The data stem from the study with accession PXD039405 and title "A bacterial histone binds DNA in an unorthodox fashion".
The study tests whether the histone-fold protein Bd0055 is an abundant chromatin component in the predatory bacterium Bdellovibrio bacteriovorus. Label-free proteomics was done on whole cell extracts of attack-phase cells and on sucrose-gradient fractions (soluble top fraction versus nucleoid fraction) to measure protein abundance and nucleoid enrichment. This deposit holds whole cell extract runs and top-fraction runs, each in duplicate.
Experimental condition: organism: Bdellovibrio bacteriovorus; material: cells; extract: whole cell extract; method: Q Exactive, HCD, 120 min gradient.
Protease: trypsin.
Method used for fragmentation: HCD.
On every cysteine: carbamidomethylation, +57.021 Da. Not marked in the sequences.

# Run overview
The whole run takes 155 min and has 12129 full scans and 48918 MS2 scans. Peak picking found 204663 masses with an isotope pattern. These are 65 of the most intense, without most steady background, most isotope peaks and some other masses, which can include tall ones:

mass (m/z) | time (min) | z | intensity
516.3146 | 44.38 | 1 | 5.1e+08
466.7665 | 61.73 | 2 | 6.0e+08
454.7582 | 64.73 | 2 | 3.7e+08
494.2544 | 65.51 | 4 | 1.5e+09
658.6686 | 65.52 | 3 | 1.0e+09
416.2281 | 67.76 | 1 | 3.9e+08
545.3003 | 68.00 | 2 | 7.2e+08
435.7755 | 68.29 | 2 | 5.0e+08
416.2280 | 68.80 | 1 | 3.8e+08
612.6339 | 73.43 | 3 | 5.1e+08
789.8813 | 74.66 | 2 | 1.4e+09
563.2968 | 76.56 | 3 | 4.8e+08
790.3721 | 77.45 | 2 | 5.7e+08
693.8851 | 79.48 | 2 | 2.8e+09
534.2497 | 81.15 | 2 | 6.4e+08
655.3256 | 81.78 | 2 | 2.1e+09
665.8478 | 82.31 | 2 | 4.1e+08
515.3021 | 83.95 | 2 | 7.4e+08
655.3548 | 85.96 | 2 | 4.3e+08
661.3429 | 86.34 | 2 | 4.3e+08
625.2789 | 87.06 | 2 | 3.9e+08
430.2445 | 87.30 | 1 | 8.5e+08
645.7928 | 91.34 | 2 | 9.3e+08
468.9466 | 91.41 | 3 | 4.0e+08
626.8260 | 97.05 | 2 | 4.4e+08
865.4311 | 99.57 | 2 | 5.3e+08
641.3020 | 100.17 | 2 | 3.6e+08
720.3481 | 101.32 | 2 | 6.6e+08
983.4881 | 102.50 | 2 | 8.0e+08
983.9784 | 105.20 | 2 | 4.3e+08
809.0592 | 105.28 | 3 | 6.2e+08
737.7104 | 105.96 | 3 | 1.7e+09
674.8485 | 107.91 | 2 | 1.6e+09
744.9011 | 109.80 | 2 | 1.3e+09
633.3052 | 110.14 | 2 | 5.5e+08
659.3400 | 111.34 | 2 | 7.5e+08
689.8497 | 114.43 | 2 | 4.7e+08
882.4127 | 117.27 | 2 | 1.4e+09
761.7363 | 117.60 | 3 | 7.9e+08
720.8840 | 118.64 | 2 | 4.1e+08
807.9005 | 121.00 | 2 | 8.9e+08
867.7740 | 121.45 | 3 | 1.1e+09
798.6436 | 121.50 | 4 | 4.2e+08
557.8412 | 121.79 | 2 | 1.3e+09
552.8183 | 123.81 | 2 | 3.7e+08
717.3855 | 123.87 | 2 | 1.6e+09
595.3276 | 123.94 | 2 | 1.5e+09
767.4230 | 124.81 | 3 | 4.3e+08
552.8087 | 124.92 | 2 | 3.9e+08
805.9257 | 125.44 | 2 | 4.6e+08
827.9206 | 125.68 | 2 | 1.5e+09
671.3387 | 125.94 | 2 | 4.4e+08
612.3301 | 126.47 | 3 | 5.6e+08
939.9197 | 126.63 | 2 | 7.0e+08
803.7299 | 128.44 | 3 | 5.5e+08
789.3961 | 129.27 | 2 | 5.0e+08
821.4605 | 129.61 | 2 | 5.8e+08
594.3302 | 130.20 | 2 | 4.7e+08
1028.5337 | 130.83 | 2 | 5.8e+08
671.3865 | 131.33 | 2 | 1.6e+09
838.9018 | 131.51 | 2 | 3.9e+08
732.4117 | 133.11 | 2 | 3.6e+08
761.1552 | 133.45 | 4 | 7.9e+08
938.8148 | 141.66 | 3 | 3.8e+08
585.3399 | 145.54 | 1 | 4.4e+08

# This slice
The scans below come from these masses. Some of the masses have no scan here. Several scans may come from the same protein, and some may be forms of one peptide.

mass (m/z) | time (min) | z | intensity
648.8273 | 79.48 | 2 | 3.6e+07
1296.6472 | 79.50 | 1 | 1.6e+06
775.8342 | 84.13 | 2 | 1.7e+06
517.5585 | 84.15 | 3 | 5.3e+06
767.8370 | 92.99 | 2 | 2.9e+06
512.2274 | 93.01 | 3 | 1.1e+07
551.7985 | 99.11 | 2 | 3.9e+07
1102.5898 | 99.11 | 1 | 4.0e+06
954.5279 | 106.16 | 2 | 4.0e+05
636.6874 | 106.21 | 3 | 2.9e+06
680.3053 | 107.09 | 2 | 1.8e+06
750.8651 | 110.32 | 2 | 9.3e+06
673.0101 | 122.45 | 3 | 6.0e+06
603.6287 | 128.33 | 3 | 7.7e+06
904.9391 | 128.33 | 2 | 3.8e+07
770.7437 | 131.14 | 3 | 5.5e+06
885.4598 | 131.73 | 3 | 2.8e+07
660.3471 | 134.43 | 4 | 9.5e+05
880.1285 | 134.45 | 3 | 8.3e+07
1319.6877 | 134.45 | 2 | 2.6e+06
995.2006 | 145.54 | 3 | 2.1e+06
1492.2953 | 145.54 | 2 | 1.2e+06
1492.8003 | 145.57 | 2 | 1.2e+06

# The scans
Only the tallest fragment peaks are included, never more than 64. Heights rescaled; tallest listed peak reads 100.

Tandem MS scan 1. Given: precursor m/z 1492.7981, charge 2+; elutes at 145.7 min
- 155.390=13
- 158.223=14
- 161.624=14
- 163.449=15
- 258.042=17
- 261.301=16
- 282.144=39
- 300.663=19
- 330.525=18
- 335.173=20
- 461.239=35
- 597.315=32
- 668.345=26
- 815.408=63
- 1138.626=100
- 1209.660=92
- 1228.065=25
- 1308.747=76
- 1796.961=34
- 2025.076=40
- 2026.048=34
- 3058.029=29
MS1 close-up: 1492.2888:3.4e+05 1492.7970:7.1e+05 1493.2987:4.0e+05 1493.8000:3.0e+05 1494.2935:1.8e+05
Peak annotations:
y3	335.173
internal PSYI	461.239
b6	597.315
y6	668.345
y7	815.408
y10	1138.626
y11	1209.660
y12	1308.747
Peptide candidates:
#1 LSPTTPSYIVESDATIVAPLIFAYVMGK as its M+1 isotope (prob. 0.90)

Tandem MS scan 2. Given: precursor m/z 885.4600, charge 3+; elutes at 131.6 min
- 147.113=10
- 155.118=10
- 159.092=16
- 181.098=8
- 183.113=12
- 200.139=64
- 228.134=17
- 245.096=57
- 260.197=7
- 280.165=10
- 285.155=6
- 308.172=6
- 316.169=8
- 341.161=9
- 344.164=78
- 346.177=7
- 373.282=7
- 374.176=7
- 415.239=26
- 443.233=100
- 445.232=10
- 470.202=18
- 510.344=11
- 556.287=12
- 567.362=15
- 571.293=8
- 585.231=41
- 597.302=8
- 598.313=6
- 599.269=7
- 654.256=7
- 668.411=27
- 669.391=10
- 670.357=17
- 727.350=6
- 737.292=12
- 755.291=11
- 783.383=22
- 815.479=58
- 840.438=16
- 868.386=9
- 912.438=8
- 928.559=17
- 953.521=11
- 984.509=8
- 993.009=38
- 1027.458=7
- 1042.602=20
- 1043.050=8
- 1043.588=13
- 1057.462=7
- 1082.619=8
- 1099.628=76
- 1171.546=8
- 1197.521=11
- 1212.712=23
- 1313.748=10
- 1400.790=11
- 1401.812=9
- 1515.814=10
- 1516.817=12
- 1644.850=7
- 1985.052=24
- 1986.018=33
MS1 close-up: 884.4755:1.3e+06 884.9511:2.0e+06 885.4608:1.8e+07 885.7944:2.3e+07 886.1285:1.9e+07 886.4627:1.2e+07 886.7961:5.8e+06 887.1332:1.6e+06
Peak annotations:
y1	147.113
W immonium	159.092
a2	200.139
b2	228.134
internal PM[Oxidation]	245.096
y2	260.197
internal LGN	285.155
internal GHI	308.172
internal PGW	341.161
internal PM[Oxidation]V	344.164
internal M[Oxidation]VV	346.177
y3	373.282
internal PM[Oxidation]VV	443.233
internal PGWE	470.202
y4	510.344
y5	567.362
b5	571.293
internal PGWED	585.231
y6	668.411
b6	670.357
y7	815.479
y8	928.559
y18-NH3++	984.509
y18++	993.009
y9	1042.602
y10	1099.628
y11	1212.712
y12	1313.748
y13	1400.790
y14	1515.814
y14 13C	1516.817
y15	1644.850
Peptide candidates:
#1 NLPM[Oxidation]VVPGWEDSTLGNIFTGHIIK (prob. 0.99)

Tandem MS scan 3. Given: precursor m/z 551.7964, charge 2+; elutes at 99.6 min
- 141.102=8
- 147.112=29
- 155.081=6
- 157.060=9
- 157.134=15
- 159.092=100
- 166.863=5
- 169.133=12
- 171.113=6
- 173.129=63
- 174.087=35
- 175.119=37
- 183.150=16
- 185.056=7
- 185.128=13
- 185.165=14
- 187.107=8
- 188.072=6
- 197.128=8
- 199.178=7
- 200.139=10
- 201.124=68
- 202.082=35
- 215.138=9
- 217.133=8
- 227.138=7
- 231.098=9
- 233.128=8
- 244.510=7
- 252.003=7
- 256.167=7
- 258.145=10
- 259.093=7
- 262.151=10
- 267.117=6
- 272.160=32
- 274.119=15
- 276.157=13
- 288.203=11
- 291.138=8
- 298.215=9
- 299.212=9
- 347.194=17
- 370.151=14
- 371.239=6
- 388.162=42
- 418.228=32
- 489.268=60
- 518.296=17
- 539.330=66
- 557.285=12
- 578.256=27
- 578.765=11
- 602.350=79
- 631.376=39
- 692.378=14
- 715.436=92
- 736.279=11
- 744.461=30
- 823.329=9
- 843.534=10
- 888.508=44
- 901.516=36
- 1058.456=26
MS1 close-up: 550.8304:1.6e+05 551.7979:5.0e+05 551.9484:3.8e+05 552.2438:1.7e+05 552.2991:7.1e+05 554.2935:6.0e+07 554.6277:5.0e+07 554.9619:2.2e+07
Peak annotations:
y1	147.112
internal LA-CO	157.134
W immonium	159.092
a2	174.087
b2-NH3	185.056
internal LA	185.128
b2	202.082
internal LAA	256.167
y2-H2O	258.145
internal SW	274.119
y2	276.157
internal LLA	298.215
y3	347.194
b3-H2O	370.151
b3	388.162
y4	418.228
y5	489.268
y6	602.350
y7	715.436
y8	901.516
Peptide candidates:
#1 NSWLLAAAEK (prob. 0.99)

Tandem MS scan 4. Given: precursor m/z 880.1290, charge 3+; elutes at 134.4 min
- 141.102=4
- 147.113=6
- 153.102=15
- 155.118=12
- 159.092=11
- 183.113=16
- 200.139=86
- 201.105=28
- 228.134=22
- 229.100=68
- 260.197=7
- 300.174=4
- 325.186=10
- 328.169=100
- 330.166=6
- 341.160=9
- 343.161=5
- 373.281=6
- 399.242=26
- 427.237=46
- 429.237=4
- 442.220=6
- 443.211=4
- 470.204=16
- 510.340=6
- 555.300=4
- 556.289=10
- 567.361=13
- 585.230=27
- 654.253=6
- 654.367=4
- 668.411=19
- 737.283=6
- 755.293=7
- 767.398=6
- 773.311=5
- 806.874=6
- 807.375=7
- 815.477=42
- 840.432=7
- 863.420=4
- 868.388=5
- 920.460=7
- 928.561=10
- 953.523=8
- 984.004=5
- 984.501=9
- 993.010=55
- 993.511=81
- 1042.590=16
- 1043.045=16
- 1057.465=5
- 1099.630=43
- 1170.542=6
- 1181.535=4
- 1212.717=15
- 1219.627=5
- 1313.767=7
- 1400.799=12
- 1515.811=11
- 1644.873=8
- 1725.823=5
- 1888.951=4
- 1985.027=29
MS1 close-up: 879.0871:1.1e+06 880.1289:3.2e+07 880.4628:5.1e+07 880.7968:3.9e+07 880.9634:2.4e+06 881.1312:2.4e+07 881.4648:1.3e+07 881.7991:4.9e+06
Against scan 2, this peptide measures about 15.99 Da lighter. Shared peaks include that scan's y9, y10, y11, y12, y13, y14, y15 and y18++. Shifted by that mass: scan 2's b5 to 555.300, b6 to 654.367.
Peak annotations:
y1	147.113
W immonium	159.092
a2	200.139
internal PM-CO	201.105
b2	228.134
internal PM	229.100
y2	260.197
b3	325.186
internal PMV	328.169
internal PGW	341.160
y3	373.281
y7-H2O++	399.242
internal PMVV	427.237
internal PGWE	470.204
y4	510.340
b5	555.300
y5	567.361
internal PGWED	585.230
b6	654.367
y6	668.411
y7	815.477
y8	928.561
y18-H2O++	984.004
y18-NH3++	984.501
y18++	993.010
y18++ 13C	993.511
y9	1042.590
y10	1099.630
y11	1212.717
y12	1313.767
y13	1400.799
y14	1515.811
y15	1644.873
y18	1985.027
Peptide candidates:
#1 NLPMVVPGWEDSTLGNIFTGHIIK (prob. 0.99)

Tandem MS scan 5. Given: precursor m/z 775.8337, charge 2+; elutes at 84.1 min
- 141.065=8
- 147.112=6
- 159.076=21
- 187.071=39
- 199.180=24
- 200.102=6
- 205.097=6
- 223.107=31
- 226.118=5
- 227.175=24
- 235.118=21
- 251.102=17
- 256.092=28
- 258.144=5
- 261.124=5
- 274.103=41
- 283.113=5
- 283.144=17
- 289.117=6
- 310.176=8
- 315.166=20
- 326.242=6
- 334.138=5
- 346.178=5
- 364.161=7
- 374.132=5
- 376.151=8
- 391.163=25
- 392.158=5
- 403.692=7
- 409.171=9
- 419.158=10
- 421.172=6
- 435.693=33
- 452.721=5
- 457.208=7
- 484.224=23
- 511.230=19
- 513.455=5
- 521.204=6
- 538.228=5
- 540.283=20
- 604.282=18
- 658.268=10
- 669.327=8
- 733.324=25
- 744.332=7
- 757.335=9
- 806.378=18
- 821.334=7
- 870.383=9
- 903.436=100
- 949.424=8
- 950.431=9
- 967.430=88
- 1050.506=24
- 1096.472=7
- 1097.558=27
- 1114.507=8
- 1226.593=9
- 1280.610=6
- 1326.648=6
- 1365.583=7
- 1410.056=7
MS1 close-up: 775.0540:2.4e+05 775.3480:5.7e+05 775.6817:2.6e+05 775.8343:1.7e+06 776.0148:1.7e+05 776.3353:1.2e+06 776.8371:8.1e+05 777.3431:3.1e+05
Peak annotations:
y1	147.112
a2	159.076
b2	187.071
b3-H2O	256.092
b3	274.103
y2	310.176
internal PHE	364.161
y6-CH4SO++	403.692
b4-H2O	419.158
y6++	435.693
y3	457.208
y7++	484.224
internal FPHE	511.230
y4-CH4SO	540.283
y4	604.282
internal PHEFM[Oxidation]	658.268
y5-CH4SO	669.327
y5	733.324
y6-CH4SO	806.378
y6	870.383
y7-CH4SO	903.436
y7-H2O	949.424
y7-H2O 13C	950.431
y7	967.430
y8-CH4SO	1050.506
y8-H2O	1096.472
y8	1114.507
Peptide candidates:
#1 GESYFPHEFM[Oxidation]YK (prob. 0.99)

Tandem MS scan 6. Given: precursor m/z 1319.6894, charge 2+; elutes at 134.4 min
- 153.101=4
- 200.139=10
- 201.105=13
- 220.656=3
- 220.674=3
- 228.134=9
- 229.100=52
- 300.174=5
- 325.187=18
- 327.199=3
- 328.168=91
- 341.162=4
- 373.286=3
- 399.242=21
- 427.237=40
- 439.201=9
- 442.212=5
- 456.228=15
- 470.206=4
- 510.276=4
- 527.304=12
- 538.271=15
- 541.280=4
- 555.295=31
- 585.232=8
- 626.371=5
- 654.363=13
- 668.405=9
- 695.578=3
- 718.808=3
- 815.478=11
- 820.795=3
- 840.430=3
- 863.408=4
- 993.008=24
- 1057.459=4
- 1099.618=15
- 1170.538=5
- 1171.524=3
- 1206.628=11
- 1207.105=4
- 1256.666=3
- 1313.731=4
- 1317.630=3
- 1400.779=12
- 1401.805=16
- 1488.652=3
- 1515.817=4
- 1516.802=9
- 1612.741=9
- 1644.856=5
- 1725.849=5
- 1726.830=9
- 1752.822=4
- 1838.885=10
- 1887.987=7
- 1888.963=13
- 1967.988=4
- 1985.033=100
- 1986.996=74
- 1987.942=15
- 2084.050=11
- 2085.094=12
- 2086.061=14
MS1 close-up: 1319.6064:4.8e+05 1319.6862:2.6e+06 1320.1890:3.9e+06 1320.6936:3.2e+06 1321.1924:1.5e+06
The same neutral mass as scan 4, at another charge and at about the same time. Shared peaks include scan 4's y6, y7, y10, y13, y14, y15, y18 and y18++.
Peak annotations:
a2	200.139
b2	228.134
b3	325.187
internal PMV	328.168
internal PGW	341.162
y3	373.286
internal PMVV	427.237
b4-NH3	439.201
b4	456.228
internal PGWE	470.206
a5	527.304
b5-NH3	538.271
b5	555.295
internal PGWED	585.232
a6	626.371
b6	654.363
y6	668.405
y7	815.478
y18++	993.008
y10	1099.618
y12	1313.731
y13	1400.779
y14	1515.817
y15	1644.856
y17	1887.987
y18-NH3	1967.988
y18	1985.033
y19	2084.050
Peptide candidates:
#1 NLPMVVPGWEDSTLGNIFTGHIIK (prob. 0.99)

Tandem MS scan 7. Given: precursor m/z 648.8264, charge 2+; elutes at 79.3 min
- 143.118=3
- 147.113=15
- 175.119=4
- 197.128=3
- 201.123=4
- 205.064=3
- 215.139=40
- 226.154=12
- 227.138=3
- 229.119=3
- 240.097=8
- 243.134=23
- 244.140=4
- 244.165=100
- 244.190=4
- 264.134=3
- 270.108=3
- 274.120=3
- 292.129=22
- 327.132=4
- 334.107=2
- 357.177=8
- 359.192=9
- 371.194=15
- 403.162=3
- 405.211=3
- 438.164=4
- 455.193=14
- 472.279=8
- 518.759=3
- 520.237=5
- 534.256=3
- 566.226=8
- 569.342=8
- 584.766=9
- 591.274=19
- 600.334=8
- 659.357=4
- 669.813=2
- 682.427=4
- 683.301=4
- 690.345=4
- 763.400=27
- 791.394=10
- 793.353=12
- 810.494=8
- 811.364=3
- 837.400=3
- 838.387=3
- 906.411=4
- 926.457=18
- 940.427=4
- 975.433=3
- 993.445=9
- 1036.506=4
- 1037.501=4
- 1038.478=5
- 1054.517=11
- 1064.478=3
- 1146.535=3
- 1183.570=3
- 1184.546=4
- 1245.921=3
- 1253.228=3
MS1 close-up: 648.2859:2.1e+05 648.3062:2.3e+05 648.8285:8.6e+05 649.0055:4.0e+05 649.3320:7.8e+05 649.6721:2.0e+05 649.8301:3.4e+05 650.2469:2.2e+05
Peak annotations:
y1	147.113
internal ID-CO	201.123
a2	215.139
y2-H2O	226.154
y2-NH3	227.138
internal ID	229.119
b2	243.134
y2	244.165
internal QY-CO	264.134
internal QY	292.129
internal YY	327.132
internal QID	357.177
y3	359.192
b3	371.194
internal QYY	455.193
y4	472.279
y8-H2O++	518.759
internal YQID	520.237
b4	534.256
y5	600.334
y6	763.400
y7	926.457
y8-H2O	1036.506
y8-NH3	1037.501
y8	1054.517
y9	1183.570
Peptide candidates:
#1 LEQYYQIDPK (prob. 0.99)
Another precursor seems to contribute: LRELGIQAASDTVGETER, 3+, precursor 649.00. Ions: y1 175.119, y3 405.211, b5 569.342, y5 591.274, b6 682.427, y6 690.345, y7 791.394, y8 906.411, y9 993.445, y10 1064.478

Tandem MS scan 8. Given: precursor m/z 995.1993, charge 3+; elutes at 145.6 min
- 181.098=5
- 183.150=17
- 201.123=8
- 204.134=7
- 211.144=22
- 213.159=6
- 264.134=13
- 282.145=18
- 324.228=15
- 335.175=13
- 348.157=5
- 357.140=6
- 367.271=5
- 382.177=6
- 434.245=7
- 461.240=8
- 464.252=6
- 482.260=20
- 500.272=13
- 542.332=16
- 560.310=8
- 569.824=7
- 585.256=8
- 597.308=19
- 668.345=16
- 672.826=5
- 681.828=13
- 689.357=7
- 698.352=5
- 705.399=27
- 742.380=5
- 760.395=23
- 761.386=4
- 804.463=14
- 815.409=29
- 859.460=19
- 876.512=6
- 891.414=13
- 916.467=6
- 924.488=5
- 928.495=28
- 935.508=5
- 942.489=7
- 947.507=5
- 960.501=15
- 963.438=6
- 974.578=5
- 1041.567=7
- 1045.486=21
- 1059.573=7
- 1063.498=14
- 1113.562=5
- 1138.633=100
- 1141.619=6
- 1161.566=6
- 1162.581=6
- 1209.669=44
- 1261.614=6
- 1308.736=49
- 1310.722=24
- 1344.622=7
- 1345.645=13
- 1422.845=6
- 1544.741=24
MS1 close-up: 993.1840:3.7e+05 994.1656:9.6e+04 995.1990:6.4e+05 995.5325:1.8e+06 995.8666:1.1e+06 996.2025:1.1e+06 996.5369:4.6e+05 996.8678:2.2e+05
Peak annotations:
internal PL-CO	183.150
b2	201.123
y2	204.134
internal PL	211.144
internal IV	213.159
internal PLI	324.228
y3	335.175
internal PSY	348.157
internal FAY	382.177
y4	434.245
internal PSYI	461.240
b5-H2O	482.260
b5	500.272
internal PLIFA	542.332
internal PSYIV	560.310
y10++	569.824
y5	597.308
y6	668.345
internal PLIFAY	705.399
y7	815.409
y8	928.495
b9-H2O	942.489
b9	960.501
y9	1041.567
b10	1059.573
y10	1138.633
y21-H2O++	1141.619
y11	1209.669
y12	1308.736
b15-H2O	1544.741
Peptide candidates:
#1 LSPTTPSYIVESDATIVAPLIFAYVMGK (prob. 0.99)

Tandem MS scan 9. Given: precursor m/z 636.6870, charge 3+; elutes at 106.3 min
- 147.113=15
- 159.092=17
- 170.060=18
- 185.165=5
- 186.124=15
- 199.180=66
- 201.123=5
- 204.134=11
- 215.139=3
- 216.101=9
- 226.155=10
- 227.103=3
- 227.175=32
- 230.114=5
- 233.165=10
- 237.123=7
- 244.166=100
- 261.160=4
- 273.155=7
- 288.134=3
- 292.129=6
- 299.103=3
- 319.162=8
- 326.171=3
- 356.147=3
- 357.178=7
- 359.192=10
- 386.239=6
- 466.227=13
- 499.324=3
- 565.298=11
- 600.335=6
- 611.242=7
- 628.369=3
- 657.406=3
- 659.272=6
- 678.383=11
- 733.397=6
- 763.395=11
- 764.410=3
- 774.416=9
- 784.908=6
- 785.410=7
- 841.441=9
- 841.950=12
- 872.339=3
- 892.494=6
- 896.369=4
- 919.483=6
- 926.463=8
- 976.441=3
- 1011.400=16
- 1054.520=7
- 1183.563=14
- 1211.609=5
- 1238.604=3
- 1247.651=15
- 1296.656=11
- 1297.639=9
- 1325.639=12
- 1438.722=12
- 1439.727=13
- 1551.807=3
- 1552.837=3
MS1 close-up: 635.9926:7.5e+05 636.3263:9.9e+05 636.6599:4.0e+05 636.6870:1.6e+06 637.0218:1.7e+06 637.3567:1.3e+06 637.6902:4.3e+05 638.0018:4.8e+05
Compared with scan 7, the neutral mass is about 611.40 Da heavier. The peaks in common include that scan's y1, y2, y3, y5, y6, y7, y8 and y9.
Peak annotations:
y1	147.113
internal GK	186.124
a2	199.180
internal LS	201.123
y2-H2O	226.155
b2	227.175
y2	244.166
internal SGK	273.155
internal QY	292.129
internal IDP	326.171
internal QID	357.178
y3	359.192
internal LSGK	386.239
y5	600.335
y6	763.395
y13++	784.908
y13++ 13C	785.410
y14++	841.441
y7	926.463
y8	1054.520
y9	1183.563
y10	1296.656
Peptide candidates:
#1 ILLSGKLEQYYQIDPK (prob. 0.99)

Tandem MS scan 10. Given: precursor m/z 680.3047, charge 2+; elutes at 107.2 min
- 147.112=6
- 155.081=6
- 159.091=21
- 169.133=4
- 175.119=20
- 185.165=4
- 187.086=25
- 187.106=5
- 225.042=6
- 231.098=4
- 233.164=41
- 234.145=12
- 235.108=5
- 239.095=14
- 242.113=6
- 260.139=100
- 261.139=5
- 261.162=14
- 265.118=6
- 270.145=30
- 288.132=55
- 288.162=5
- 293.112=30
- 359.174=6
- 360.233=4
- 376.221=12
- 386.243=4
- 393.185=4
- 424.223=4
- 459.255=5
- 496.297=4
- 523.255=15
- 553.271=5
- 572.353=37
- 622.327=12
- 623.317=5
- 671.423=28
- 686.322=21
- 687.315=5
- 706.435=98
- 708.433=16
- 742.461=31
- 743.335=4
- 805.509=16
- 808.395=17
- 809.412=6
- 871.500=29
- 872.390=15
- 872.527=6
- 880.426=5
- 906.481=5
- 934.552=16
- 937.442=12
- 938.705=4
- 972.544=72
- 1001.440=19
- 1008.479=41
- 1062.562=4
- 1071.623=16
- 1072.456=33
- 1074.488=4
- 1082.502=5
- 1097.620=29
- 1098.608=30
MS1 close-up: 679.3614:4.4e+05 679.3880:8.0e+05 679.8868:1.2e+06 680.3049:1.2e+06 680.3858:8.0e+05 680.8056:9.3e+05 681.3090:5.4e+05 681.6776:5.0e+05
Peak annotations:
y1	147.112
W immonium	159.091
y2	234.145
a2	260.139
b2	288.132
b3	359.174
y4	376.221
y5-CH4SO	459.255
y5	523.255
y6	686.322
y7-CH4SO	808.395
y7	872.390
y8-CH4SO	937.442
y8	1001.440
y9-CH4SO	1008.479
y9	1072.456
Peptide candidates:
#1 TWAEWYM[Oxidation]AASK (prob. 0.99)
Another precursor seems to contribute: FIYEVPLALHR, 2+, precursor 679.39. Ions: y1 175.119, b2 261.162, b3 424.223, y4 496.297, y6 706.435, y7 805.509, y8 934.552

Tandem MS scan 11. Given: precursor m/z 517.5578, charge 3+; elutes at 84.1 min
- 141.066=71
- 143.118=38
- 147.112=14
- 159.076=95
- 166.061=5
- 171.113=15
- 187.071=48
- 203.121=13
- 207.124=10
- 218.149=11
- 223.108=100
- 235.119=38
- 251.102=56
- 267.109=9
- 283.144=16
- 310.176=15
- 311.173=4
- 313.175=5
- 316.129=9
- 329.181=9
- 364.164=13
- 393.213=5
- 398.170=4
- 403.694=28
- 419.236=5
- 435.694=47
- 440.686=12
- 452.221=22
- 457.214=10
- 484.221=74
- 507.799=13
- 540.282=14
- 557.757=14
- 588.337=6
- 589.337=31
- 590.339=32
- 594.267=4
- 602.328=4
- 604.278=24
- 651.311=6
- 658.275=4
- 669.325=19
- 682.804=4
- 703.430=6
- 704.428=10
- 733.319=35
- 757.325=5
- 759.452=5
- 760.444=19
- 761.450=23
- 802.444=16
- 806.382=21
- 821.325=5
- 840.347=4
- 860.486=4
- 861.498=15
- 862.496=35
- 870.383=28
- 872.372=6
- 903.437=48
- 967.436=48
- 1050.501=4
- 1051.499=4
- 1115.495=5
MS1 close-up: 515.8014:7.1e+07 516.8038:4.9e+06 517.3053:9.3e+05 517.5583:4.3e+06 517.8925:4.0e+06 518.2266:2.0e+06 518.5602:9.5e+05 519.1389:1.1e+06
The same neutral mass as scan 5, at another charge and at about the same time. Recurring here: that scan's y2, y3, y4, y5, y6, y6++, y7 and y7++.
Peak annotations:
y1	147.112
a2	159.076
b2	187.071
y2	310.176
internal PHE	364.164
y3-CH4SO	393.213
internal SYF	398.170
y6-CH4SO++	403.694
y6++	435.694
y7-CH4SO++	452.221
y3	457.214
y7++	484.221
y4-CH4SO	540.282
y8++	557.757
y4	604.278
y5-CH4SO	669.325
y10++	682.804
y5	733.319
y6-CH4SO	806.382
internal PHEFM[Oxidation]Y	821.325
y6	870.383
y7-CH4SO	903.437
y7	967.436
y8-CH4SO	1050.501
y8-CH4SO 13C	1051.499
Peptide candidates:
#1 GESYFPHEFM[Oxidation]YK (prob. 0.99)

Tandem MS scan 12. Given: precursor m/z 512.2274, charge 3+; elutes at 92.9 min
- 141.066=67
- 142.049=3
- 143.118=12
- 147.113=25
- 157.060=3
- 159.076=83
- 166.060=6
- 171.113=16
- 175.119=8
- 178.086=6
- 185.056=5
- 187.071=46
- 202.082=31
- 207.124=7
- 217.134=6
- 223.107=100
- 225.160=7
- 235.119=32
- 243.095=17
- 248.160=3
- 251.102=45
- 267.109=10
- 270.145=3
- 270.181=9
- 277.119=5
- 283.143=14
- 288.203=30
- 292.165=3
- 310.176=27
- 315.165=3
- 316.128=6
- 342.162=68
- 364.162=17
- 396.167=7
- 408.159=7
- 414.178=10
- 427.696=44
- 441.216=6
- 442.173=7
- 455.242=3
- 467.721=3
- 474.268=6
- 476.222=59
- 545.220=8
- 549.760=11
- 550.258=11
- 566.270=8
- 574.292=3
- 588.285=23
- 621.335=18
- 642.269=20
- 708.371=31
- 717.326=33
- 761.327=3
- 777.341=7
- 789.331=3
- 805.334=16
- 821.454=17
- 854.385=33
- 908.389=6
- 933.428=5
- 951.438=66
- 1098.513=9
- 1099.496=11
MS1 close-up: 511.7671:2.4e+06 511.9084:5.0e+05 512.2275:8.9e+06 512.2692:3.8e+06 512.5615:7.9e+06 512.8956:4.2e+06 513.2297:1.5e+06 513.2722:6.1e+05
Against scan 11, the neutral mass is about 15.99 Da lighter. The peaks in common include scan 11's b2, y1 and y2. Moved by the same mass, divided by the ion's charge: scan 11's y3 to 441.216, y4 to 588.285, y5 to 717.326, y6 to 854.385, y6++ to 427.696.
Peak annotations:
y1	147.113
a2	159.076
b2	187.071
y2-H2O	292.165
y2	310.176
internal PHE	364.162
internal HEF-H2O	396.167
internal EFM	408.159
internal HEF	414.178
y6++	427.696
y3	441.216
y7++	476.222
internal HEFM	545.220
y8++	549.760
y8++ 13C	550.258
y4	588.285
internal PHEFM	642.269
y5	717.326
internal PHEFMY	805.334
y6	854.385
y7-H2O	933.428
y7	951.438
y8	1098.513
Peptide candidates:
#1 GESYFPHEFMYK (prob. 0.99)

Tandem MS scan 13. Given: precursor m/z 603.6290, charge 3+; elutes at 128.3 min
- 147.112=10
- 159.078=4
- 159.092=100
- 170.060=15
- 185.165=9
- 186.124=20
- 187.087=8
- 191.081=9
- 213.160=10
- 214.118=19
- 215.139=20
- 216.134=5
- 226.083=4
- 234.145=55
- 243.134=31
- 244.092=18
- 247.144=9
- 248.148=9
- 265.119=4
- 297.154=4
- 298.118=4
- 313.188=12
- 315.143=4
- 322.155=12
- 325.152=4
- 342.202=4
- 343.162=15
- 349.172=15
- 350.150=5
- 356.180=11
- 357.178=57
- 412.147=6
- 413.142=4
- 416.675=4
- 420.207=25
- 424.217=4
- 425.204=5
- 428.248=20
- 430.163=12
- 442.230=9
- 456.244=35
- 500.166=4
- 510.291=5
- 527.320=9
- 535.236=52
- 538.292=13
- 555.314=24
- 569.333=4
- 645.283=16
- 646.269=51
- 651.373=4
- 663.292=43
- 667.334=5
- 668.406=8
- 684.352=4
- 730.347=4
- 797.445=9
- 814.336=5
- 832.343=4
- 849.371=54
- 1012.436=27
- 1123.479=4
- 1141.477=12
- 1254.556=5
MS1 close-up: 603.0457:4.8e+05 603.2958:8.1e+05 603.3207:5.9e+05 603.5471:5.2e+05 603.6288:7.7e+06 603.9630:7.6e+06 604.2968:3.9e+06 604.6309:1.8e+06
Peak annotations:
y1	147.112
W immonium	159.092
internal VL-CO	185.165
internal NV-CO	186.124
internal VL	213.160
internal NV	214.118
a2	215.139
y2-H2O	216.134
internal EN-H2O	226.083
y2	234.145
b2	243.134
internal EN	244.092
internal NVV	313.188
internal WQ	315.143
internal YW-CO	322.155
internal ENV-H2O	325.152
internal VLE	342.202
internal ENV	343.162
y3	349.172
internal YW	350.150
b3	357.178
y7-NH3++	416.675
y4	420.207
a4	428.248
internal ENVV	442.230
b4	456.244
a5	527.320
y5	535.236
b5-NH3	538.292
b5	555.314
y6-H2O	645.283
y6-NH3	646.269
b6-NH3	651.373
y6	663.292
b6	668.406
b7	797.445
y7-NH3	832.343
y7	849.371
y8	1012.436
y9-H2O	1123.479
y9	1141.477
y10	1254.556
Peptide candidates:
#1 IENVVLEYWQDADSK (prob. 0.99)

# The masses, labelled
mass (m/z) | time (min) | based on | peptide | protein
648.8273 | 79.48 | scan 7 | LEQYYQIDPK | dys
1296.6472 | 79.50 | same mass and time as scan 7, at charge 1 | LEQYYQIDPK | dys
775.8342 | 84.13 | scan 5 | GESYFPHEFM[Oxidation]YK | dys
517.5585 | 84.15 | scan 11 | GESYFPHEFM[Oxidation]YK | dys
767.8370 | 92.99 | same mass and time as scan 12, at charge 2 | GESYFPHEFMYK | dys
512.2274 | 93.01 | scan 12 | GESYFPHEFMYK | dys
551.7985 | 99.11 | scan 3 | NSWLLAAAEK | dys
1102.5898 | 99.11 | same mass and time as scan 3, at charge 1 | NSWLLAAAEK | dys
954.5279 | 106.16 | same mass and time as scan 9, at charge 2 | ILLSGKLEQYYQIDPK | dys
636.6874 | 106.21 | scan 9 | ILLSGKLEQYYQIDPK | dys
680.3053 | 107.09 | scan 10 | TWAEWYM[Oxidation]AASK | dys
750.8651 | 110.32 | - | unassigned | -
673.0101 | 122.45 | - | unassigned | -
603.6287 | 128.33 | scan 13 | IENVVLEYWQDADSK | dys
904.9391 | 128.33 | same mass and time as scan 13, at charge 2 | IENVVLEYWQDADSK | dys
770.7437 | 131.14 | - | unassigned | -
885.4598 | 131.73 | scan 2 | NLPM[Oxidation]VVPGWEDSTLGNIFTGHIIK | dys
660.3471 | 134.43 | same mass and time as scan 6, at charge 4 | NLPMVVPGWEDSTLGNIFTGHIIK | dys
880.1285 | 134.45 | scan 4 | NLPMVVPGWEDSTLGNIFTGHIIK | dys
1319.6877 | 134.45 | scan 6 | NLPMVVPGWEDSTLGNIFTGHIIK | dys
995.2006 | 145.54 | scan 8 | LSPTTPSYIVESDATIVAPLIFAYVMGK | dys
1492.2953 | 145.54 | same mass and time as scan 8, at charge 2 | LSPTTPSYIVESDATIVAPLIFAYVMGK | dys
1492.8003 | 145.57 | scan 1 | LSPTTPSYIVESDATIVAPLIFAYVMGK as its M+1 isotope | dys

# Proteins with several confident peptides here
- Scans 1, 2, 3, 4, 5, 6, 7, 8, 9, 10, 11, 12 and 13: 8 peptides of Dys protein (dys, Q6MKN9). These scans cover residues 125-201, 219-229 and 296-323 of its 323 residues.